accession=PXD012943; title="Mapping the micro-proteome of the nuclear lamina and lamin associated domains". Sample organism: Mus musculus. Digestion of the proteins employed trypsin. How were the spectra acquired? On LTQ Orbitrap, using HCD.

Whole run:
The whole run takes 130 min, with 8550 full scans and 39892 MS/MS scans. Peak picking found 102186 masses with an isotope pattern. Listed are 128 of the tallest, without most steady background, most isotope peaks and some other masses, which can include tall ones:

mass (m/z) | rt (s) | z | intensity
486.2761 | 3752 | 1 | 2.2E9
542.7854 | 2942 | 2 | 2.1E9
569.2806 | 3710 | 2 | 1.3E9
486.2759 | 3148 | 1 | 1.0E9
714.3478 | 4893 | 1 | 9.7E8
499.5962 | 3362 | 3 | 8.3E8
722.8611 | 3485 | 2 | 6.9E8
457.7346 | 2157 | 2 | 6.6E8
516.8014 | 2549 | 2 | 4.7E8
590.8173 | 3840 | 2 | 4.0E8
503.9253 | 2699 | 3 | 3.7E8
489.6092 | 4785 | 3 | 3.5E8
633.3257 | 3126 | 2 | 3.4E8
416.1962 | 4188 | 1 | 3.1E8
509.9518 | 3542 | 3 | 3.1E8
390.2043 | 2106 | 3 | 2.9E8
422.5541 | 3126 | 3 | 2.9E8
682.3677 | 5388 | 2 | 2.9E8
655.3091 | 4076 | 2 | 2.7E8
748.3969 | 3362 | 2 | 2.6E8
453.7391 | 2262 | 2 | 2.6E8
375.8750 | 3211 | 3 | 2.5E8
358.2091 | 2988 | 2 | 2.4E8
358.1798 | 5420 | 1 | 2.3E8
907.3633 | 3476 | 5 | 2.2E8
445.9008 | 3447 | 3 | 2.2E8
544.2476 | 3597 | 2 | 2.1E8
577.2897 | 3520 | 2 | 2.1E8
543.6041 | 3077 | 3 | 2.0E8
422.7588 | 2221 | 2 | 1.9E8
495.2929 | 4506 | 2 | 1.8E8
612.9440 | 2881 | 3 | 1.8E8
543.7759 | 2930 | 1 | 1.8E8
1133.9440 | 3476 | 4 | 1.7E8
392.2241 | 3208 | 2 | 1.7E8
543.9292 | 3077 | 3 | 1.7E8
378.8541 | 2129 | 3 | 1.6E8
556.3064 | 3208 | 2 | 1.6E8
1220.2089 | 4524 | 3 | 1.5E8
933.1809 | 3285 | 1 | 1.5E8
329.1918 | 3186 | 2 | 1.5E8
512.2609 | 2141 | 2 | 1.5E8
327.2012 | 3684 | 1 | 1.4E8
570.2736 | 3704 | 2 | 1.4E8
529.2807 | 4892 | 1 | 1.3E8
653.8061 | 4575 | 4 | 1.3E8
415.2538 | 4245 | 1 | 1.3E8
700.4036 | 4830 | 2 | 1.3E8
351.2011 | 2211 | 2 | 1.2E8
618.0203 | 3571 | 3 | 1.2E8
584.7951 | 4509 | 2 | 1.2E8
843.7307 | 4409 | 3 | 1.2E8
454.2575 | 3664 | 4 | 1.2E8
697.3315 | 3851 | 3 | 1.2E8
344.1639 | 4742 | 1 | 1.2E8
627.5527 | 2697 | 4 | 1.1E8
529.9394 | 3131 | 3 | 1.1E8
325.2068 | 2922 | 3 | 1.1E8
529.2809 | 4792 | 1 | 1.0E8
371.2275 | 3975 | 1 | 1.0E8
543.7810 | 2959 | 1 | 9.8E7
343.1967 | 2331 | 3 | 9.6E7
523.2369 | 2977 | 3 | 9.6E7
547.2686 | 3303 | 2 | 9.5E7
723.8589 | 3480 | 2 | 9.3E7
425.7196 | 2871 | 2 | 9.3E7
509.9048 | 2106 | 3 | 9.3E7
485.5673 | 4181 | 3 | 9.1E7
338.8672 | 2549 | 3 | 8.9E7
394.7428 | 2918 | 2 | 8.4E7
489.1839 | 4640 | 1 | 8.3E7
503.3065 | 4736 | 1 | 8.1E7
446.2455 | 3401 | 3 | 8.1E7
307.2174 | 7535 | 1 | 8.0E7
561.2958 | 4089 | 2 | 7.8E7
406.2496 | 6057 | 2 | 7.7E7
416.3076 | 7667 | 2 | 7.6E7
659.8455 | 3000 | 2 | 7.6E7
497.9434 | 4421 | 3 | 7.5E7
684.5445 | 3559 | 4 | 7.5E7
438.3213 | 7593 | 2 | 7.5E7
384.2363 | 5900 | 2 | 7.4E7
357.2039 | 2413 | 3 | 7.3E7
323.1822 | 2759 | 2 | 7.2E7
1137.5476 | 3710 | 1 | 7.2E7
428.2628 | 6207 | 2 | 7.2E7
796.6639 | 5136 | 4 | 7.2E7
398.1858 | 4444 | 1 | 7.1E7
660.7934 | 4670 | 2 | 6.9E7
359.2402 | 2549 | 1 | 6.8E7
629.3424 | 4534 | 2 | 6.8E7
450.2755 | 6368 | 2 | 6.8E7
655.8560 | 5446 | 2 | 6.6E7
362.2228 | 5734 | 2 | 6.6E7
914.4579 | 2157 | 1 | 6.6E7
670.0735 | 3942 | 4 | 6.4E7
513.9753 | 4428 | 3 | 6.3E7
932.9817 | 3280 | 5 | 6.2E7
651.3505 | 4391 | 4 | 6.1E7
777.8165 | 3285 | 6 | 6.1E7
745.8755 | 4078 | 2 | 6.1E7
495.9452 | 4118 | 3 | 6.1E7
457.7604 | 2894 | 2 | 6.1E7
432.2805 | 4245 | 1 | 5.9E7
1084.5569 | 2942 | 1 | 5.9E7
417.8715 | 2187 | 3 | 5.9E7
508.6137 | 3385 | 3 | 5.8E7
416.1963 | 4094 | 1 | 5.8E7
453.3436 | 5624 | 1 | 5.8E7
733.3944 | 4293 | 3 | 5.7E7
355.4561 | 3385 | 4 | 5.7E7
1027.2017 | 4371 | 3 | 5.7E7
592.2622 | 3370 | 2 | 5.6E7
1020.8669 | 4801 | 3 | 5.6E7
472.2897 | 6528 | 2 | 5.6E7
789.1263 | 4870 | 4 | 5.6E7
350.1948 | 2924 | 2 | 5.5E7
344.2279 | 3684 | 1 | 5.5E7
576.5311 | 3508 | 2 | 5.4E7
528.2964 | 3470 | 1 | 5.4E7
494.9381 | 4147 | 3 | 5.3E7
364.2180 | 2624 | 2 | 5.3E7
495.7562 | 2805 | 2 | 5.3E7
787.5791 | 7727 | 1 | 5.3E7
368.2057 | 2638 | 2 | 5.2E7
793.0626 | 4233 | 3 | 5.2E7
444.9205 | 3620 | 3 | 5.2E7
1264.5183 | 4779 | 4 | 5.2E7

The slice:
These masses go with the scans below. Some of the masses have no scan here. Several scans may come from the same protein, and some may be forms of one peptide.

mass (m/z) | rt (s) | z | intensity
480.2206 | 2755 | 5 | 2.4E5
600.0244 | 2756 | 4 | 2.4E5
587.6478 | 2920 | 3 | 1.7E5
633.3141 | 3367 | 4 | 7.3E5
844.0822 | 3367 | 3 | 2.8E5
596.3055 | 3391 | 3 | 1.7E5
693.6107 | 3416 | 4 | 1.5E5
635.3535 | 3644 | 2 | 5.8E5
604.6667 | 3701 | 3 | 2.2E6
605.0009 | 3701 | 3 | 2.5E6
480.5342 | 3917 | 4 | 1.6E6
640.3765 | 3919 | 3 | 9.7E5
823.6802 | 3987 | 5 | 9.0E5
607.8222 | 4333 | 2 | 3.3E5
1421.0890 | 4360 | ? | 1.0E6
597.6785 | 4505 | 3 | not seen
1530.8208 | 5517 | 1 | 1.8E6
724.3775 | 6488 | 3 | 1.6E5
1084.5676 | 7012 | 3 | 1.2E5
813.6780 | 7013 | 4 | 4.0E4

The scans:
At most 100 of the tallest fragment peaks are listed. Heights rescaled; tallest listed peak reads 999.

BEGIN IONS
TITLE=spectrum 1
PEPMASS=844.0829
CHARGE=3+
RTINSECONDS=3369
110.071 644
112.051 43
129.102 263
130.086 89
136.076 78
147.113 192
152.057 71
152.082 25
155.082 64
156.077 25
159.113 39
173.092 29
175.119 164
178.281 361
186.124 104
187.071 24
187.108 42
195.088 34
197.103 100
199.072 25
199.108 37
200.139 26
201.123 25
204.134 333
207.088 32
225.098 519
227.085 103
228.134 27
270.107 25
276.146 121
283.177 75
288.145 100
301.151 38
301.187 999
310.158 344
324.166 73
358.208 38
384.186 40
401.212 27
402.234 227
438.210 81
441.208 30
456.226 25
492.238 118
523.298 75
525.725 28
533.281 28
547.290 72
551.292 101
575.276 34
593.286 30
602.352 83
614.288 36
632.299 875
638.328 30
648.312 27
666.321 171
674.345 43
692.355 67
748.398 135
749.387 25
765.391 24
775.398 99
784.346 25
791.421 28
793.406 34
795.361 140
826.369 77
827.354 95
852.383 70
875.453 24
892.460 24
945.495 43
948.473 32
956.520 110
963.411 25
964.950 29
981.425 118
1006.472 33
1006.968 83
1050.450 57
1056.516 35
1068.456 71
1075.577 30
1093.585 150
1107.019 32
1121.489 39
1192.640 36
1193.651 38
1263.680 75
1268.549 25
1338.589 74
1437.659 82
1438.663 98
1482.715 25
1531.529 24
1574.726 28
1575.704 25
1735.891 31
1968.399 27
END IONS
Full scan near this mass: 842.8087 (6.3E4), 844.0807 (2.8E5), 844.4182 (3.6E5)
Fragment annotation:
  147.113 y(1)
  204.134 y(2)
  301.187 y(3)
  402.234 y(4)
  602.352 y(6)
  956.520 y(7)
  1093.585 y(8)
  547.290 y(8)++
  1192.640 y(9)
  1263.680 y(10)
  1735.891 y(15)
  225.098 b(2)
  324.166 b(3)
  438.210 b(4)
  551.292 b(5)
  276.146 b(5)++
  666.321 b(6)
  795.361 b(7)
  852.383 b(8)
  981.425 b(9)
  1068.456 b(10)
  1338.589 b(13)
  1437.659 b(14)
  1574.726 b(15)
  964.950 b(16)++
  129.102 y(1)-H2O
  130.086 y(1)-NH3
  186.124 y(2)-H2O
  187.108 y(2)-NH3
  283.177 y(3)-H2O
  1075.577 y(8)-H2O
  207.088 b(2)-H2O
  533.281 b(5)-H2O
  648.312 b(6)-H2O
  963.411 b(9)-H2O
  1050.450 b(10)-H2O
  525.725 b(10)-H2O++
  1121.489 b(11)-H2O
  1006.472 b(17)-H2O++
  1006.968 b(17)-NH3++
  1107.019 b(19)-NH3++
  197.103 a(2)
  523.298 a(5)
  638.328 a(6)
  155.082 int. PG
  187.071 int. EG
  199.108 int. TP
  200.139 int. NL-CO
  201.123 int. TV
  228.134 int. NL
  301.151 int. SVN
  456.226 int. K[+226.0776]T
  492.238 int. HK[+226.0776]
  575.276 int. HK[+226.0776]T-H2O
  593.286 int. HK[+226.0776]T
  692.355 int. VHK[+226.0776]T
  110.071 imm. H
  1193.651 y(9) M+1
  1438.663 b(14) M+1
Putative IDs: {"HSVNLDEGESAQAVHK[+226.0776]TVTPGK": 0.90}

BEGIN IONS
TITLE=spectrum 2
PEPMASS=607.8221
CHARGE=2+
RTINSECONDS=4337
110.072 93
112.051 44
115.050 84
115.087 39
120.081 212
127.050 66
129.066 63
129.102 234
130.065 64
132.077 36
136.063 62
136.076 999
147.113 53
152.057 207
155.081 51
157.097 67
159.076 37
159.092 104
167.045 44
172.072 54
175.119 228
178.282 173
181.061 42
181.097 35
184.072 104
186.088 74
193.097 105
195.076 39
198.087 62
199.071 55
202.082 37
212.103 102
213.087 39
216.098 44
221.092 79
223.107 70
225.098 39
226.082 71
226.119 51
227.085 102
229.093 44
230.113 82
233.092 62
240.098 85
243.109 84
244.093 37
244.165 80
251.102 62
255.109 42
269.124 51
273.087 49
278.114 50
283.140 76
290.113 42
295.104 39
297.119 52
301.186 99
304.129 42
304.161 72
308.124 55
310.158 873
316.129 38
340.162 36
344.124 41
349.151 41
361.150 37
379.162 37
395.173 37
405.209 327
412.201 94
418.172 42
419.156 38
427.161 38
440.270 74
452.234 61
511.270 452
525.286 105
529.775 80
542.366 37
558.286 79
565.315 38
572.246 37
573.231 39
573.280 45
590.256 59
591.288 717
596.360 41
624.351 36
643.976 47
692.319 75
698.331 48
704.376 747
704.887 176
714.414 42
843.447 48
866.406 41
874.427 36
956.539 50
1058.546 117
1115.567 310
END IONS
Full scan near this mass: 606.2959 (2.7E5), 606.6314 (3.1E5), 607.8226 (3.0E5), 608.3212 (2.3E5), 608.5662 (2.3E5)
Fragment annotation:
  175.119 y(1)
  304.161 y(2)
  405.209 y(3)
  591.288 y(4)
  704.376 y(5)
  1058.546 y(6)
  529.775 y(6)++
  1115.567 y(7)
  558.286 y(7)++
  157.097 b(2)
  511.270 b(3)
  624.351 b(4)
  573.280 y(4)-H2O
  129.102 a(2)
  596.360 a(4)
  525.286 int. GK[+226.0776]I
  159.092 imm. W
Putative IDs: {"VGK[+226.0776]IWTER": 0.90}

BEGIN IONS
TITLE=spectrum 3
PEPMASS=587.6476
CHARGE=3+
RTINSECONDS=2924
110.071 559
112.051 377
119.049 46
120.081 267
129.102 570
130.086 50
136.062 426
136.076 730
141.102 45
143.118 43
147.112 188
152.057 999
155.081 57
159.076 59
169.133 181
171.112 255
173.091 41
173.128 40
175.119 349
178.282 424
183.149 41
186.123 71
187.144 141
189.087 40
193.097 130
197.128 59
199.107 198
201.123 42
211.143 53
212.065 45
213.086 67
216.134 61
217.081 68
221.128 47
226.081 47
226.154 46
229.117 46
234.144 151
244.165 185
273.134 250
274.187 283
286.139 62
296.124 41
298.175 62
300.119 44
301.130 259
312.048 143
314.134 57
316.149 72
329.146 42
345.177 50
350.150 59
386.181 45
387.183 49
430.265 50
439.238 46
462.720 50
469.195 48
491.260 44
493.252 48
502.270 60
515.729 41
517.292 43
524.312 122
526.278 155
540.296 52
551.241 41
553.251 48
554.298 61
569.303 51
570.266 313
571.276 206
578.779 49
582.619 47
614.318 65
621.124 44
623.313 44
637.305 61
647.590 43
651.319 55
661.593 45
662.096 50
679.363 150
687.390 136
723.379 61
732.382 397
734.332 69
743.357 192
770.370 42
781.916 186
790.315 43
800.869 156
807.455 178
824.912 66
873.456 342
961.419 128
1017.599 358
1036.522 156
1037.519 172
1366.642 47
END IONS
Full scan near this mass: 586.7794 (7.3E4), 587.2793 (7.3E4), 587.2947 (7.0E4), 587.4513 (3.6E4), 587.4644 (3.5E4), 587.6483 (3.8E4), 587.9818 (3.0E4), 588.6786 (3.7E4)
Fragment annotation:
  147.112 y(1)
  234.144 y(2)
  679.363 y(7)
  807.455 y(8)
  1017.599 y(10)
  732.382 y(14)++
  781.916 y(15)++
  199.107 b(2)
  298.175 b(3)
  129.102 y(1)-H2O
  130.086 y(1)-NH3
  216.134 y(2)-H2O
  723.379 y(14)-H2O++
  171.112 a(2)
Putative IDs: {"TPVSETEPLKTASSVSK": 0.90}

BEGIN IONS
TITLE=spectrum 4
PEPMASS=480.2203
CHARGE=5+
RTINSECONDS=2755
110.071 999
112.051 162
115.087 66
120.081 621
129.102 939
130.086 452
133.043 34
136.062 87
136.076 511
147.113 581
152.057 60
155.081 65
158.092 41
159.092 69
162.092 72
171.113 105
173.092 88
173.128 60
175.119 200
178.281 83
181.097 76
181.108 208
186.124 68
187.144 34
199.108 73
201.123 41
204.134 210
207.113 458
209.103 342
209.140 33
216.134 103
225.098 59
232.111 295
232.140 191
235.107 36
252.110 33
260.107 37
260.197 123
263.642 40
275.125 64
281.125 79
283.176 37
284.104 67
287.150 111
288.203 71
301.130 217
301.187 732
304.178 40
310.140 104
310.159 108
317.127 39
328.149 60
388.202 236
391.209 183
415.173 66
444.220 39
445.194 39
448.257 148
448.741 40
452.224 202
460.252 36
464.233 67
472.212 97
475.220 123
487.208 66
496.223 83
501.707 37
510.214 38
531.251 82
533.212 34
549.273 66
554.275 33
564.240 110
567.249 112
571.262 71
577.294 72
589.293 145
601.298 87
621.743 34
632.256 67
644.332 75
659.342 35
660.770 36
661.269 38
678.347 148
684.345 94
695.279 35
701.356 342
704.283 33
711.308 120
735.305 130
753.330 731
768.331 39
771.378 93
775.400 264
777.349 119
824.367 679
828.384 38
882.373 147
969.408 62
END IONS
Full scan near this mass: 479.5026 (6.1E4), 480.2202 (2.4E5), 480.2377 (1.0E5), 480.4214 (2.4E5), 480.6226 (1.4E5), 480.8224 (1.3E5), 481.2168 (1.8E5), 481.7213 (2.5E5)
Fragment annotation:
  147.113 y(1)
  204.134 y(2)
  301.187 y(3)
  448.257 y(4)
  577.294 y(5)
  678.347 y(6)
  775.400 y(7)
  388.202 y(7)++
  235.107 b(2)
  391.209 b(3)
  554.275 b(4)
  969.408 b(8)
  704.283 b(12)++
  129.102 y(1)-H2O
  130.086 y(1)-NH3
  186.124 y(2)-H2O
  283.176 y(3)-H2O
  695.279 b(12)-H2O++
  207.113 a(2)
  310.140 int. PTE-H2O
  328.149 int. PTE
  475.220 int. PTEF
  564.240 int. RYED
  110.071 imm. H
  120.081 imm. F
  136.076 imm. Y
Putative IDs: {"SFRYEDGNHEDGSKPTEFPGK": 0.99}
Apparently also in the isolation window: C[+57.0215]VGLSPDGR (2+), giving y(1) 175.119, y(2) 232.140, b(2) 260.107, b(3) 317.127, y(4) 444.220, y(5) 531.251, y(6) 644.332, y(7) 701.356

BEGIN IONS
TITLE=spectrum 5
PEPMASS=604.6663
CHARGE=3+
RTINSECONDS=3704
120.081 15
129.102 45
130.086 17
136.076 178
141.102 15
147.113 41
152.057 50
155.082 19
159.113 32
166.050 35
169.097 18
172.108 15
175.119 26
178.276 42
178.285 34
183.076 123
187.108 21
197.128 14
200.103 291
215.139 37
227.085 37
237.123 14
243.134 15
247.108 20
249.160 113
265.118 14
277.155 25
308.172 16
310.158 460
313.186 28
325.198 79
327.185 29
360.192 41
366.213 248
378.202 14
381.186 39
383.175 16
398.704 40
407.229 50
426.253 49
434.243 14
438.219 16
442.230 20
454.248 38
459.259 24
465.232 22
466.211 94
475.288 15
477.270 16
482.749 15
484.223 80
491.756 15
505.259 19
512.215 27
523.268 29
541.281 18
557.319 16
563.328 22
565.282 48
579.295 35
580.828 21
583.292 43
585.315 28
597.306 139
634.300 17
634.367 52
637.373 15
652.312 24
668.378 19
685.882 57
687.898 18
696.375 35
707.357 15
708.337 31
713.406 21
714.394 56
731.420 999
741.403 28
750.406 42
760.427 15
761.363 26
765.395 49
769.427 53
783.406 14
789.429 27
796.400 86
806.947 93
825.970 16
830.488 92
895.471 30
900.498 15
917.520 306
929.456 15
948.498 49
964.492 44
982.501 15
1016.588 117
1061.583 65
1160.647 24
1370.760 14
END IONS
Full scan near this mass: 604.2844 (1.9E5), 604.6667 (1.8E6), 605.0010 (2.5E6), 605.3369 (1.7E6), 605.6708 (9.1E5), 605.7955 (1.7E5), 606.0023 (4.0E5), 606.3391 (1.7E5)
Fragment annotation:
  147.113 y(1)
  407.229 y(3)
  563.328 y(4)
  634.367 y(5)
  731.420 y(6)
  366.213 y(6)++
  830.488 y(7)
  917.520 y(8)
  459.259 y(8)++
  1016.588 y(9)
  1370.760 y(10)
  685.882 y(10)++
  750.406 y(11)++
  806.947 y(12)++
  200.103 b(2)
  313.186 b(3)
  442.230 b(4)
  796.400 b(5)
  398.704 b(5)++
  895.471 b(6)
  982.501 b(7)
  491.756 b(7)++
  129.102 y(1)-H2O
  130.086 y(1)-NH3
  714.394 y(6)-NH3
  900.498 y(8)-NH3
  741.403 y(11)-H2O++
  183.076 b(2)-NH3
  964.492 b(7)-H2O
  482.749 b(7)-H2O++
  172.108 a(2)
  141.102 int. PA-CO
  159.113 int. VS-CO
  169.097 int. PA
  187.108 int. VS
  197.128 int. VP
  215.139 int. IE-CO
  243.134 int. IE
  325.198 int. PAR
  426.253 int. K[+226.0776]V-CO
  454.248 int. K[+226.0776]V
  466.211 int. EK[+226.0776]-H2O
  484.223 int. EK[+226.0776]
  523.268 int. K[+226.0776]VS-H2O
  541.281 int. K[+226.0776]VS
  565.282 int. EK[+226.0776]V-H2O
  579.295 int. IEK[+226.0776]-H2O
  583.292 int. EK[+226.0776]V
  585.315 int. PARPY
  597.306 int. IEK[+226.0776]
  696.375 int. IEK[+226.0776]V
  136.076 imm. Y
Putative IDs: {"AQIEK[+226.0776]VSVPARPYK": 0.90}

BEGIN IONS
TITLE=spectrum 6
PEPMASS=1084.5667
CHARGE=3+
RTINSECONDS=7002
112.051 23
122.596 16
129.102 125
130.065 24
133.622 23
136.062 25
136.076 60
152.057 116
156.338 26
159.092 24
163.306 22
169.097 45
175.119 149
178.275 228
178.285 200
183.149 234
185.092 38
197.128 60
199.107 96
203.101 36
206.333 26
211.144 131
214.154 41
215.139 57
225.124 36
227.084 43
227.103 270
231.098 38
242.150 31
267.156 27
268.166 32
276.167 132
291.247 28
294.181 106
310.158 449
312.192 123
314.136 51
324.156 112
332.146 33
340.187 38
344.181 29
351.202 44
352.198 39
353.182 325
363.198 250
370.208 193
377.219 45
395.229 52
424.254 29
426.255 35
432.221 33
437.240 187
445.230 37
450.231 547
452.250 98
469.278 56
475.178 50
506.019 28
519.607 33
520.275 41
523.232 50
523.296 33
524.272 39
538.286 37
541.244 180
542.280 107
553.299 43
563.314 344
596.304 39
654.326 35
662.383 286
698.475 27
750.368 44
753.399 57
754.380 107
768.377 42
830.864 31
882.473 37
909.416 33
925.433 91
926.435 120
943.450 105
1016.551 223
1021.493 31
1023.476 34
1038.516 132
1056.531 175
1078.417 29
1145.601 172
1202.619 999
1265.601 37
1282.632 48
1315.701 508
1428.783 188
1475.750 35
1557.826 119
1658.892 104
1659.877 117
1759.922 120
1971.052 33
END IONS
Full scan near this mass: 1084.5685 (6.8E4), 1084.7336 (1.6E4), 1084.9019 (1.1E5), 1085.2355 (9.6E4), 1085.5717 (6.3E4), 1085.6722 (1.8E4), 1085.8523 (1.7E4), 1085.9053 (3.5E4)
Fragment annotation:
  175.119 y(1)
  276.167 y(2)
  363.198 y(3)
  450.231 y(4)
  563.314 y(5)
  662.383 y(6)
  1016.551 y(7)
  1145.601 y(8)
  1202.619 y(9)
  1315.701 y(10)
  1428.783 y(11)
  1557.826 y(12)
  1658.892 y(13)
  1759.922 y(14)
  242.150 b(2)
  370.208 b(3)
  469.278 b(4)
  943.450 b(9)
  1056.531 b(10)
  1282.632 b(12)
  432.221 y(4)-H2O
  225.124 b(2)-NH3
  352.198 b(3)-H2O
  353.182 b(3)-NH3
  452.250 b(4)-NH3
  553.299 b(5)-NH3
  754.380 b(7)-NH3
  925.433 b(9)-H2O
  1038.516 b(10)-H2O
  1265.601 b(12)-NH3
  1475.750 b(14)-NH3
  214.154 a(2)
  183.149 int. IP-CO
  185.092 int. TT-H2O
  197.128 int. IT-H2O
  199.107 int. PE-CO
  203.101 int. TT
  211.144 int. IP
  215.139 int. IT
  227.103 int. PE
  231.098 int. TE
  294.181 int. PIT-H2O
  312.192 int. PIT
  314.136 int. TTE-H2O
  324.156 int. PEP
  332.146 int. TTE
  340.187 int. IPE
  344.181 int. TEI
  437.240 int. IPEP
  445.230 int. ITTE
  523.232 int. GEK[+226.0776]-H2O
  538.286 int. PEPIT
  541.244 int. GEK[+226.0776]
  542.280 int. PITTE
  654.326 int. LGEK[+226.0776]
Putative IDs: {"QLQVTNSGDIPEPITTEILGEK[+226.0776]VLSSTR": 0.90}

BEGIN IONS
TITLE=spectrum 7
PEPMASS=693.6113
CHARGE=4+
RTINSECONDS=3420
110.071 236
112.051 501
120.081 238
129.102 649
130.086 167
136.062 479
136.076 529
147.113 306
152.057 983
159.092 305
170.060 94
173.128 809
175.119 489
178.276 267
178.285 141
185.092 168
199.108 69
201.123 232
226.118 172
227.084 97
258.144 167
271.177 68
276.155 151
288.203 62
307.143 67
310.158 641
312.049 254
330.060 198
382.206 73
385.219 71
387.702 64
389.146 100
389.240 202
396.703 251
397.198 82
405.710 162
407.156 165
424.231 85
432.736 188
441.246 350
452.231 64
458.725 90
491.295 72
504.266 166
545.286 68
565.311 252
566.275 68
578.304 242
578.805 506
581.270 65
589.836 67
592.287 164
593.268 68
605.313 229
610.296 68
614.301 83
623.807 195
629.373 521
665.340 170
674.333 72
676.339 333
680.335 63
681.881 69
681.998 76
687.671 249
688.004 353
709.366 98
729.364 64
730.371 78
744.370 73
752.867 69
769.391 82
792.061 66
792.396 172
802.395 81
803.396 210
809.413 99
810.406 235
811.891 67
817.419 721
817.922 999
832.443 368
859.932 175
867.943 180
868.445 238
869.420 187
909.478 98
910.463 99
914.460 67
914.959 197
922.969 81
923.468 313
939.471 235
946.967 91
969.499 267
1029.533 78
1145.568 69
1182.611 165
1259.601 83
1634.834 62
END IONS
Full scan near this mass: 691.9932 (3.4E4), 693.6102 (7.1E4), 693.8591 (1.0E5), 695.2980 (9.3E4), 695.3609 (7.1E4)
Fragment annotation:
  147.113 y(1)
  276.155 y(2)
  389.240 y(3)
  504.266 y(4)
  605.313 y(5)
  832.443 y(7)
  969.499 y(8)
  1182.611 y(10)
  817.419 y(12)++
  545.286 y(12)+++
  867.943 y(13)++
  769.391 y(18)+++
  201.123 b(2)
  199.108 b(5)+++
  709.366 b(6)
  810.406 b(7)
  405.710 b(7)++
  909.478 b(8)
  129.102 y(1)-H2O
  130.086 y(1)-NH3
  258.144 y(2)-H2O
  922.969 y(14)-H2O++
  923.468 y(14)-NH3++
  792.396 b(7)-H2O
  396.703 b(7)-H2O++
  397.198 b(7)-NH3++
  173.128 a(2)
  566.275 int. PK[+226.0776]N
  665.340 int. PK[+226.0776]NV
  110.071 imm. H
  817.922 y(12)++ M+1
  868.445 y(13)++ M+1
Putative IDs: {"SIKHENTVQTPK[+226.0776]NVHNITDLEK": 0.85}

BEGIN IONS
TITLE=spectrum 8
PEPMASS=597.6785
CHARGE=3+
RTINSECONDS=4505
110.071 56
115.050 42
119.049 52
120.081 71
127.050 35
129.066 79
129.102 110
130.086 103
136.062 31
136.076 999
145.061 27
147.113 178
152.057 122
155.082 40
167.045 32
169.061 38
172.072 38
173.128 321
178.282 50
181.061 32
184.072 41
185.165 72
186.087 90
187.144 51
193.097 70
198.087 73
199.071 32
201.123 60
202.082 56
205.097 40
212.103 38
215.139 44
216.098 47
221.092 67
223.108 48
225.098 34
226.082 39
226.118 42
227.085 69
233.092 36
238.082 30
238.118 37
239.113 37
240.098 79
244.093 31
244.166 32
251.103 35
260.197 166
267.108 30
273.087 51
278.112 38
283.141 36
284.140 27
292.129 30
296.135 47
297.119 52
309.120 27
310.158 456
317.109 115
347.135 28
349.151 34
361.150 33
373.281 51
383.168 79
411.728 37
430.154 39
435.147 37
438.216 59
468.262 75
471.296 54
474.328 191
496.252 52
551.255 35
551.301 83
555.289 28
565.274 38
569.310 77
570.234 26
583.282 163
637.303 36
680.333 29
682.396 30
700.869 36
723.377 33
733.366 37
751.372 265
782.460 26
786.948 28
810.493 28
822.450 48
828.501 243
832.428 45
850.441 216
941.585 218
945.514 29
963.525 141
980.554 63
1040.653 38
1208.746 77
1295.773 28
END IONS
Fragment annotation:
  147.113 y(1)
  260.197 y(2)
  373.281 y(3)
  187.144 y(3)++
  474.328 y(4)
  828.501 y(5)
  941.585 y(6)
  471.296 y(6)++
  1040.653 y(7)
  1208.746 y(9)
  1295.773 y(10)
  201.123 b(2)
  496.252 b(5)
  583.282 b(6)
  680.333 b(7)
  751.372 b(8)
  850.441 b(9)
  963.525 b(10)
  129.102 y(1)-H2O
  130.086 y(1)-NH3
  810.493 y(5)-H2O
  786.948 y(13)-H2O++
  565.274 b(6)-H2O
  283.141 b(6)-H2O++
  733.366 b(8)-H2O
  832.428 b(9)-H2O
  945.514 b(10)-H2O
  700.869 b(12)-H2O++
  173.128 a(2)
  555.289 a(6)
  723.377 a(8)
  822.450 a(9)
  296.135 int. GTH
  383.168 int. GTHS
  551.301 int. LK[+226.0776]T-H2O
  569.310 int. LK[+226.0776]T
  682.396 int. LK[+226.0776]TI
  110.071 imm. H
Putative IDs: {"SLGTHSPAVLK[+226.0776]TIIK": 0.90}

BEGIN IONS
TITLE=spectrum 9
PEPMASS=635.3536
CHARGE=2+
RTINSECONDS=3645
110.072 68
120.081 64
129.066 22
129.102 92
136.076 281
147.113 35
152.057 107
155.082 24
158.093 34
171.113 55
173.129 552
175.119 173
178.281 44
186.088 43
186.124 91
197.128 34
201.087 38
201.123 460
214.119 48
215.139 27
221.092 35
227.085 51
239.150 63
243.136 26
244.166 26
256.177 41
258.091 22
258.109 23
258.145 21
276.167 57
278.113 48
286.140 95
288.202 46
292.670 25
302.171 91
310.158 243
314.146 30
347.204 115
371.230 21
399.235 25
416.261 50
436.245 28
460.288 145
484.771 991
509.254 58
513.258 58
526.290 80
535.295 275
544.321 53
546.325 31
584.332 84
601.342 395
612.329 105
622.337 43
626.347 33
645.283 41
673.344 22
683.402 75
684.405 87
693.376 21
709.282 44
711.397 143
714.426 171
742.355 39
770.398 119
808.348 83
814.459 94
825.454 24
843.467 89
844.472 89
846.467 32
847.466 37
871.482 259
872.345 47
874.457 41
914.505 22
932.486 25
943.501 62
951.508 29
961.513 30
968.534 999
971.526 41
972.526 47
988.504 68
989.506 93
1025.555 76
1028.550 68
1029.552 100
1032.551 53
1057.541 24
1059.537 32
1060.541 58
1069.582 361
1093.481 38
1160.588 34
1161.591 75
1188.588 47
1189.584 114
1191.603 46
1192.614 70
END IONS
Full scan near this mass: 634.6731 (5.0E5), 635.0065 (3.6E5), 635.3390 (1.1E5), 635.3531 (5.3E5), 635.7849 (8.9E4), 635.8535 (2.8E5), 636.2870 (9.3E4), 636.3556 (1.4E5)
Fragment annotation:
  175.119 y(1)
  276.167 y(2)
  347.204 y(3)
  460.288 y(4)
  814.459 y(5)
  871.482 y(6)
  436.245 y(6)++
  968.534 y(7)
  484.771 y(7)++
  1069.582 y(8)
  535.295 y(8)++
  201.123 b(2)
  302.171 b(3)
  158.093 y(1)-NH3
  951.508 y(7)-NH3
  526.290 y(8)-H2O++
  173.129 a(2)
  626.347 precursor-H2O++
  155.082 int. PG
  509.254 int. PGK[+226.0776]
  622.337 int. PGK[+226.0776]L
  693.376 int. PGK[+226.0776]LA
Putative IDs: {"TVTPGK[+226.0776]LATR": 0.90}

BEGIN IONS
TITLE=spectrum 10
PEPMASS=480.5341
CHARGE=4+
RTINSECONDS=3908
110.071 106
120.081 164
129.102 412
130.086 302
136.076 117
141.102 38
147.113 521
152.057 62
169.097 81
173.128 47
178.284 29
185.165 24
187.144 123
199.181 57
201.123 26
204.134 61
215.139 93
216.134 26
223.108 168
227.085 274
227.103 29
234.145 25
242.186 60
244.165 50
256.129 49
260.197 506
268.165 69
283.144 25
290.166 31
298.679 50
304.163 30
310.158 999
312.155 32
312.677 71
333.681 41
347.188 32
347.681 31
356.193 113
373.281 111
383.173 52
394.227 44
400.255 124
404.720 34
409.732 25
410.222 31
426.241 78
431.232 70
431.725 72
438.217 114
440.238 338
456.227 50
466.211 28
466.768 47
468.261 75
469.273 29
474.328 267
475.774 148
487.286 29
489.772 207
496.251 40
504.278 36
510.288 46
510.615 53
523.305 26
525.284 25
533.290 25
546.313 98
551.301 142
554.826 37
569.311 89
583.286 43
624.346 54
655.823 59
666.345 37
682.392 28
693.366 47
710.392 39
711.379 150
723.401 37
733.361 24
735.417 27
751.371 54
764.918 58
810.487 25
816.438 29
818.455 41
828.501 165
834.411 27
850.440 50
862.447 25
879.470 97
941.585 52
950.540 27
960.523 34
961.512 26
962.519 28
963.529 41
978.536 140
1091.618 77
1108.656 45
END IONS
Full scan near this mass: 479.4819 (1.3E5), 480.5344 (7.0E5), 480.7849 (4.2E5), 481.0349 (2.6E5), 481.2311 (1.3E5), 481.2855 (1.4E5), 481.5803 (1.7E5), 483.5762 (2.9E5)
Against scan 8, the neutral mass is about 128.09 Da heavier. Shared peaks include that scan's y(1), y(2), y(3), y(3)++, y(4), y(5) and y(6). Moved by the same mass: that scan's b(5) to 624.346 (b(6) here), b(6) to 711.379 (b(7) here), b(8) to 879.470 (b(9) here), b(9) to 978.536 (b(10) here), b(10) to 1091.618 (b(11) here).
Fragment annotation:
  147.113 y(1)
  260.197 y(2)
  373.281 y(3)
  187.144 y(3)++
  474.328 y(4)
  828.501 y(5)
  941.585 y(6)
  216.134 b(2)
  487.286 b(5)
  624.346 b(6)
  312.677 b(6)++
  711.379 b(7)
  356.193 b(7)++
  404.720 b(8)++
  879.470 b(9)
  440.238 b(9)++
  978.536 b(10)
  489.772 b(10)++
  1091.618 b(11)
  546.313 b(11)++
  723.401 b(12)++
  129.102 y(1)-H2O
  130.086 y(1)-NH3
  242.186 y(2)-H2O
  810.487 y(5)-H2O
  469.273 b(5)-H2O
  304.163 b(6)-NH3++
  693.366 b(7)-H2O
  347.188 b(7)-H2O++
  347.681 b(7)-NH3++
  862.447 b(9)-NH3
  431.232 b(9)-H2O++
  431.725 b(9)-NH3++
  960.523 b(10)-H2O
  961.512 b(10)-NH3
  764.918 b(13)-H2O++
  950.540 a(10)
  141.102 int. PA-CO
  169.097 int. PA
  173.128 int. SL-CO
  201.123 int. SL
  215.139 int. TI
  256.129 int. SPA
  268.165 int. PAV
  438.217 int. K[+226.0776]T-H2O
  456.227 int. K[+226.0776]T
  468.261 int. LK[+226.0776]
  551.301 int. LK[+226.0776]T-H2O
  569.311 int. LK[+226.0776]T
  682.392 int. LK[+226.0776]TI
  110.071 imm. H
  962.519 b(10)-NH3 M+1
Putative IDs: {"KSLGTHSPAVLK[+226.0776]TIIK": 0.90}

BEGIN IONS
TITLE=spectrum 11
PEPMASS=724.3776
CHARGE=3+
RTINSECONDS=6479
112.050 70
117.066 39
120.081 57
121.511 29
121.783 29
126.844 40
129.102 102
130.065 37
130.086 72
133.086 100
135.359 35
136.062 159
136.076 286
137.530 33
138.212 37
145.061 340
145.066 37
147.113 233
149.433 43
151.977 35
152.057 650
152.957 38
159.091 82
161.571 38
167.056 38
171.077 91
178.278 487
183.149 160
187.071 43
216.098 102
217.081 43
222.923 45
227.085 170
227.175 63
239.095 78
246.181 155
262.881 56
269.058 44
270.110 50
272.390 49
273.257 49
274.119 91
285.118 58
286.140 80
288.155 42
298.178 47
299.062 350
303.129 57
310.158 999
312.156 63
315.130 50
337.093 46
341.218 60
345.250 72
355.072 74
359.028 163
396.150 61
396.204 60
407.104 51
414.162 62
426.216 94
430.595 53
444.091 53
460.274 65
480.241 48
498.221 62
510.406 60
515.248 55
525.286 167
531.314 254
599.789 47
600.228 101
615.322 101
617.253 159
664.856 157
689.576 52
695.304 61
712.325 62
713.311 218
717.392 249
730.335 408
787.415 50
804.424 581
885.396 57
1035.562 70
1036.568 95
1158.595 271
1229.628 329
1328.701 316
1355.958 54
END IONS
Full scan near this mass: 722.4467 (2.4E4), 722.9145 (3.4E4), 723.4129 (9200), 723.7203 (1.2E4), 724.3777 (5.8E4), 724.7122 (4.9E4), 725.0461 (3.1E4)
Fragment annotation:
  147.113 y(1)
  246.181 y(2)
  345.250 y(3)
  460.274 y(4)
  531.314 y(5)
  717.392 y(6)
  804.424 y(7)
  1158.595 y(8)
  1229.628 y(9)
  615.322 y(9)++
  1328.701 y(10)
  664.856 y(10)++
  145.061 b(2)
  216.098 b(3)
  303.129 b(4)
  617.253 b(7)
  730.335 b(8)
  129.102 y(1)-H2O
  130.086 y(1)-NH3
  285.118 b(4)-H2O
  414.162 b(5)-H2O
  600.228 b(7)-NH3
  712.325 b(8)-H2O
  713.311 b(8)-NH3
  117.066 a(2)
  187.071 int. AD
  217.081 int. SE
  227.175 int. LI
  274.119 int. SW
  286.140 int. ADV
  315.130 int. EAN
  341.218 int. NLI
  426.216 int. AK[+226.0776]
  525.286 int. VAK[+226.0776]
  159.091 imm. W
Putative IDs: {"SGASEANLIVAK[+226.0776]SWADVVK": 0.90}

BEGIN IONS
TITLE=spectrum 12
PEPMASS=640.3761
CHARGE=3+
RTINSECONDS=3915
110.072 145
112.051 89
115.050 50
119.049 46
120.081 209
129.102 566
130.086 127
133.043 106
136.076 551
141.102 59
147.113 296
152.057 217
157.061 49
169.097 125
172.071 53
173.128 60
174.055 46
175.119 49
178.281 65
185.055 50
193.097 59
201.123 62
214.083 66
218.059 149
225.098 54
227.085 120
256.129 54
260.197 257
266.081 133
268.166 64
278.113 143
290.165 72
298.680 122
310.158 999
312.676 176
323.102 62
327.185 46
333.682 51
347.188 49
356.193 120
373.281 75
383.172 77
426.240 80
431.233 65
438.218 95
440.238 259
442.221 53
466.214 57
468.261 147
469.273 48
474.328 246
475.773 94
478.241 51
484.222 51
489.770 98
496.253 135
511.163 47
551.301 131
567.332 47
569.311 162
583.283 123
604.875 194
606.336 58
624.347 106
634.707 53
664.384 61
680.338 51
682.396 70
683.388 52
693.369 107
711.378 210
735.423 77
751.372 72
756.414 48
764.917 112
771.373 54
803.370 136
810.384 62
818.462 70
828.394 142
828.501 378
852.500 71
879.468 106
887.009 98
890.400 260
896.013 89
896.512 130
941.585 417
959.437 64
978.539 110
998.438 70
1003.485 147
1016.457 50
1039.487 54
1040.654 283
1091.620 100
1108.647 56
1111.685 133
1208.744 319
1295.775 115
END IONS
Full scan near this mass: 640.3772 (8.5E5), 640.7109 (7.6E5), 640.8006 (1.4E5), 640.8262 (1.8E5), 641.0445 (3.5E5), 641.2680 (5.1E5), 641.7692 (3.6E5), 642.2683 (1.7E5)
The same neutral mass as scan 10, at another charge and at about the same time. The peaks in common include that scan's b(10)++, b(11), y(1), y(2), y(3), y(4), y(5) and y(6).
Fragment annotation:
  147.113 y(1)
  260.197 y(2)
  373.281 y(3)
  474.328 y(4)
  828.501 y(5)
  941.585 y(6)
  1040.654 y(7)
  1111.685 y(8)
  1208.744 y(9)
  604.875 y(9)++
  1295.775 y(10)
  852.500 y(14)++
  896.013 y(15)++
  624.347 b(6)
  312.676 b(6)++
  711.378 b(7)
  356.193 b(7)++
  879.468 b(9)
  440.238 b(9)++
  978.539 b(10)
  489.770 b(10)++
  1091.620 b(11)
  887.009 b(15)++
  129.102 y(1)-H2O
  130.086 y(1)-NH3
  469.273 b(5)-H2O
  606.336 b(6)-H2O
  693.369 b(7)-H2O
  347.188 b(7)-H2O++
  431.233 b(9)-H2O++
  764.917 b(13)-H2O++
  683.388 a(7)
  634.707 precursor-NH3+++
  256.129 int. SPA
  268.166 int. PAV
  551.301 int. LK[+226.0776]T-H2O
  567.332 int. VLK[+226.0776]
  569.311 int. LK[+226.0776]T
  682.396 int. LK[+226.0776]TI
  735.423 int. PAVLK[+226.0776]
  110.072 imm. H
  896.512 y(15)++ M+1
Putative IDs: {"KSLGTHSPAVLK[+226.0776]TIIK": 0.90}

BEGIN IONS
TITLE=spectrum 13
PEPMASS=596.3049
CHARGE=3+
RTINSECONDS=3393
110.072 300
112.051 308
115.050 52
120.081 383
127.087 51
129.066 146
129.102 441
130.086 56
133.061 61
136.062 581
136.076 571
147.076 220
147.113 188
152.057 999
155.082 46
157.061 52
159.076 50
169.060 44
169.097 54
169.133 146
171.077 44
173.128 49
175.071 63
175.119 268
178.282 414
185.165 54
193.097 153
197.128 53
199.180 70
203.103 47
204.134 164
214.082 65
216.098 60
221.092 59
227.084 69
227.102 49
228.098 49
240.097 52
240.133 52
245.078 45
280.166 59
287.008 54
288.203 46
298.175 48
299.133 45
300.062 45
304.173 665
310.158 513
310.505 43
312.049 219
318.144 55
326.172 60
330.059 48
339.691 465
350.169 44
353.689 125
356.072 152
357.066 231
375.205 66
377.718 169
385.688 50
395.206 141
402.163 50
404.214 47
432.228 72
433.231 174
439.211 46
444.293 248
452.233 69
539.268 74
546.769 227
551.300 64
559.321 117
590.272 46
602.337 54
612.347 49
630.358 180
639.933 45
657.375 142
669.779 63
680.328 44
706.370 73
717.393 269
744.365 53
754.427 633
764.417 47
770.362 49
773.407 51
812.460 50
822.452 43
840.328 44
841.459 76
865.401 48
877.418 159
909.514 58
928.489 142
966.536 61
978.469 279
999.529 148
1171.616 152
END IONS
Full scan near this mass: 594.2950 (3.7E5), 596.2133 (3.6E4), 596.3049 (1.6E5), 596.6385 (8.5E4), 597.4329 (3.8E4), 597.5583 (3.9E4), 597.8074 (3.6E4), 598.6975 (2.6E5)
Fragment annotation:
  147.113 y(1)
  204.134 y(2)
  657.375 y(4)
  754.427 y(5)
  377.718 y(5)++
  841.459 y(6)
  928.489 y(7)
  999.529 y(8)
  1171.616 y(10)
  175.071 b(2)
  129.102 y(1)-H2O
  130.086 y(1)-NH3
  157.061 b(2)-H2O
  214.082 b(3)-H2O
  402.163 b(5)-H2O
  770.362 b(9)-H2O
  147.076 a(2)
Putative IDs: {"SSGSTPVTAASSPK[+226.0776]VGK": 0.90}

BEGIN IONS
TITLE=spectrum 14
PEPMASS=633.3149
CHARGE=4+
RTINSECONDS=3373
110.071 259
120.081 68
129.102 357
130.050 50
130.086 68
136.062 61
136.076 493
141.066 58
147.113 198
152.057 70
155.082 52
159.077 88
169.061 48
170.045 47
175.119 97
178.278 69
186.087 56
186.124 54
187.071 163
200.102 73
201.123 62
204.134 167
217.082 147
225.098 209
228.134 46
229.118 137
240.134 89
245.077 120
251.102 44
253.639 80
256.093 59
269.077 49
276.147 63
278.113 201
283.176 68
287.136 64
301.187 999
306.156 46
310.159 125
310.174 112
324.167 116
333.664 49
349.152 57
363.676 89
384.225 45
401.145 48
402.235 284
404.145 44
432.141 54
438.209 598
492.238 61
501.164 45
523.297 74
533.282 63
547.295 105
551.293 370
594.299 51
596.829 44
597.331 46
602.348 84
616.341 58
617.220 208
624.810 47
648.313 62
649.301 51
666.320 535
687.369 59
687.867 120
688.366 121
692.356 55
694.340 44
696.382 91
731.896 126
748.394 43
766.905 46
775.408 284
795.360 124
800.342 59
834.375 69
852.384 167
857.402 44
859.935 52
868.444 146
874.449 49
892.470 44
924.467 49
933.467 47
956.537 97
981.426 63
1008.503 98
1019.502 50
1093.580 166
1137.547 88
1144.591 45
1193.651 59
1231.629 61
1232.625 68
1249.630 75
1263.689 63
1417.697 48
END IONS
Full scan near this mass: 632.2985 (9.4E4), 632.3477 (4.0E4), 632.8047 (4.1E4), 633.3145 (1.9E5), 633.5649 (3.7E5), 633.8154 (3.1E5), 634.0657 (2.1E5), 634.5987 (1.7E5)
Same neutral mass as scan 1, at another charge and at about the same time. Shared peaks include scan 1's y(1), y(2), y(3), y(4), y(6), y(8), y(8)++ and y(10).
Fragment annotation:
  147.113 y(1)
  204.134 y(2)
  301.187 y(3)
  402.235 y(4)
  602.348 y(6)
  1093.580 y(8)
  547.295 y(8)++
  596.829 y(9)++
  1263.689 y(10)
  696.382 y(11)++
  731.896 y(12)++
  775.408 y(13)++
  868.444 y(15)++
  225.098 b(2)
  324.167 b(3)
  438.209 b(4)
  551.293 b(5)
  276.147 b(5)++
  666.320 b(6)
  333.664 b(6)++
  795.360 b(7)
  852.384 b(8)
  981.426 b(9)
  129.102 y(1)-H2O
  130.086 y(1)-NH3
  186.124 y(2)-H2O
  283.176 y(3)-H2O
  384.225 y(4)-H2O
  687.369 y(11)-H2O++
  687.867 y(11)-NH3++
  766.905 y(13)-NH3++
  859.935 y(15)-NH3++
  306.156 b(3)-H2O
  533.282 b(5)-H2O
  648.313 b(6)-H2O
  834.375 b(8)-H2O
  523.297 a(5)
  141.066 int. SA-H2O
  155.082 int. PG
  159.077 int. SA
  169.061 int. EG-H2O
  187.071 int. EG
  200.102 int. AQ
  201.123 int. TV
  217.082 int. ES
  228.134 int. NL
  229.118 int. LD
  245.077 int. DE
  287.136 int. SAQ
  492.238 int. HK[+226.0776]
  692.356 int. VHK[+226.0776]T
  110.071 imm. H
  597.331 y(9)++ M+1
  688.366 y(11)-NH3++ M+1
Putative IDs: {"HSVNLDEGESAQAVHK[+226.0776]TVTPGK": 0.90}

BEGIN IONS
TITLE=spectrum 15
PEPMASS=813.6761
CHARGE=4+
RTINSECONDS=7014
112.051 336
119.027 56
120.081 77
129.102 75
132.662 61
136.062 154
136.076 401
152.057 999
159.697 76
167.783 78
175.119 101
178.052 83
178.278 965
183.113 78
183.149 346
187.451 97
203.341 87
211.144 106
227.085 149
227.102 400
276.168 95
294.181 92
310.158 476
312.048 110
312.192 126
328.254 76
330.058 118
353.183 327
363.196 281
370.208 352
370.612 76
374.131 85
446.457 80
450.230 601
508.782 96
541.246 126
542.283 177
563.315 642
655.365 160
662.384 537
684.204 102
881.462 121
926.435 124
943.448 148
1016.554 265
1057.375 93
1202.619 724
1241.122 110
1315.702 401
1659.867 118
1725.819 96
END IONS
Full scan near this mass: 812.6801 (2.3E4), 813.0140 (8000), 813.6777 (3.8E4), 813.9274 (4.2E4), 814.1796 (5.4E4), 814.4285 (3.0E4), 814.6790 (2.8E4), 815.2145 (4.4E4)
Fragment annotation:
  175.119 y(1)
  276.168 y(2)
  363.196 y(3)
  450.230 y(4)
  563.315 y(5)
  662.384 y(6)
  1016.554 y(7)
  508.782 y(7)++
  1202.619 y(9)
  1315.702 y(10)
  370.208 b(3)
  943.448 b(9)
  353.183 b(3)-NH3
  183.149 int. IP-CO
  211.144 int. IP
  227.102 int. PE
  294.181 int. PIT-H2O
  312.192 int. PIT
  374.131 int. NSGD
  541.246 int. GEK[+226.0776]
  542.283 int. PITTE
  655.365 int. PITTEI
Putative IDs: {"QLQVTNSGDIPEPITTEILGEK[+226.0776]VLSSTR": 0.40}

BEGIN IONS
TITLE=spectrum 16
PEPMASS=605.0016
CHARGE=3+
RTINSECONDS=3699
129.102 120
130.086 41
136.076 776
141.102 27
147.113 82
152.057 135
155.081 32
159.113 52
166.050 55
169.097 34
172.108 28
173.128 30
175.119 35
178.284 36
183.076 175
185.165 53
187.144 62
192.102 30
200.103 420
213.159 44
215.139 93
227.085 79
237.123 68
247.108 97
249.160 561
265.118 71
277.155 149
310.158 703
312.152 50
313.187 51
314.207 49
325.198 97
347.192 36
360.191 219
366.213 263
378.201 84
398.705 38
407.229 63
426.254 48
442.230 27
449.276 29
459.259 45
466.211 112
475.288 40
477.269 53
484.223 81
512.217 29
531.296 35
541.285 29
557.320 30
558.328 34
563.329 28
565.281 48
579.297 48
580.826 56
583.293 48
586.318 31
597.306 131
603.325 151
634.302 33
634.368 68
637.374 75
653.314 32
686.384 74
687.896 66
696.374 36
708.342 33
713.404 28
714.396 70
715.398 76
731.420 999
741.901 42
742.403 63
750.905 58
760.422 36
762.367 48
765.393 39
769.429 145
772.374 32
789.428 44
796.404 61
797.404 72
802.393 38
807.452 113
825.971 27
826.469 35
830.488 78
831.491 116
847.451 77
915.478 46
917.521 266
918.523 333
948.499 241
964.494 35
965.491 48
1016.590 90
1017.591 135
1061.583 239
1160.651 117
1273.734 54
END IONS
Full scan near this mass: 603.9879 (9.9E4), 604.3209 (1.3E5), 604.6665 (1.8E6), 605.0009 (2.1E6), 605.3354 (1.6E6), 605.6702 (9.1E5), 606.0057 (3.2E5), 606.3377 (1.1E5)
Fragment annotation:
  147.113 y(1)
  407.229 y(3)
  563.329 y(4)
  634.368 y(5)
  731.420 y(6)
  366.213 y(6)++
  830.488 y(7)
  917.521 y(8)
  459.259 y(8)++
  1016.590 y(9)
  200.103 b(2)
  313.187 b(3)
  442.230 b(4)
  796.404 b(5)
  398.705 b(5)++
  541.285 b(8)++
  129.102 y(1)-H2O
  130.086 y(1)-NH3
  714.396 y(6)-NH3
  183.076 b(2)-NH3
  964.494 b(7)-H2O
  172.108 a(2)
  325.198 int. PAR
  565.281 int. EK[+226.0776]V-H2O
  579.297 int. IEK[+226.0776]-H2O
  583.293 int. EK[+226.0776]V
  597.306 int. IEK[+226.0776]
  696.374 int. IEK[+226.0776]V
  136.076 imm. Y
  715.398 y(6)-NH3 M+1
  797.404 b(5) M+1
  831.491 y(7) M+1
  918.523 y(8) M+1
  965.491 b(7)-H2O M+1
  1017.591 y(9) M+1
Putative IDs: {"AQIEK[+226.0776]VSVPARPYK via the M+1 peak": 0.90}

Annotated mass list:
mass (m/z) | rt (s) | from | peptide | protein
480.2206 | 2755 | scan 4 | SFRYEDGNHEDGSKPTEFPGK | Mki67
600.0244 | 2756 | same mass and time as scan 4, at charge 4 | SFRYEDGNHEDGSKPTEFPGK | Mki67
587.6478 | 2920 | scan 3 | TPVSETEPLKTASSVSK | Mki67
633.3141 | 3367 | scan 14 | HSVNLDEGESAQAVHK[+226.0776]TVTPGK | Mki67
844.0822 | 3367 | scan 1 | HSVNLDEGESAQAVHK[+226.0776]TVTPGK | Mki67
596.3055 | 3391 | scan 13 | SSGSTPVTAASSPK[+226.0776]VGK | Mki67
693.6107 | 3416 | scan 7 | SIKHENTVQTPK[+226.0776]NVHNITDLEK | Mki67
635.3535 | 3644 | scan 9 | TVTPGK[+226.0776]LATR | Mki67
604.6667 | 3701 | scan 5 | AQIEK[+226.0776]VSVPARPYK | Mki67
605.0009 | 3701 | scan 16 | AQIEK[+226.0776]VSVPARPYK via the M+1 peak | Mki67
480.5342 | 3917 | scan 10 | KSLGTHSPAVLK[+226.0776]TIIK | Mki67
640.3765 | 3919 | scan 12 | KSLGTHSPAVLK[+226.0776]TIIK | Mki67
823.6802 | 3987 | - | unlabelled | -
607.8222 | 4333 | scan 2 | VGK[+226.0776]IWTER | Mki67
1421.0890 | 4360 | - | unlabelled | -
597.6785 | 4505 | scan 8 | SLGTHSPAVLK[+226.0776]TIIK | Mki67
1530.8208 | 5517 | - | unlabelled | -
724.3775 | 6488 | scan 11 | SGASEANLIVAK[+226.0776]SWADVVK | Mki67
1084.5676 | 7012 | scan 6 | QLQVTNSGDIPEPITTEILGEK[+226.0776]VLSSTR | Mki67
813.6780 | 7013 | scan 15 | QLQVTNSGDIPEPITTEILGEK[+226.0776]VLSSTR (only a guess) | Mki67, if the peptide is right

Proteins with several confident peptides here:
- Scans 1, 2, 3, 4, 5, 6, 7, 8, 9, 10, 11, 12, 13, 14 and 16: 12 peptides of Proliferation marker protein Ki-67 (Mki67, E9PVX6). These scans cover residues 94-114, 276-297, 336-361, 497-512, 588-606, 662-675, 727-754, 774-795 and 797-813 of its 3177 residues. Scan 15 may belong here too.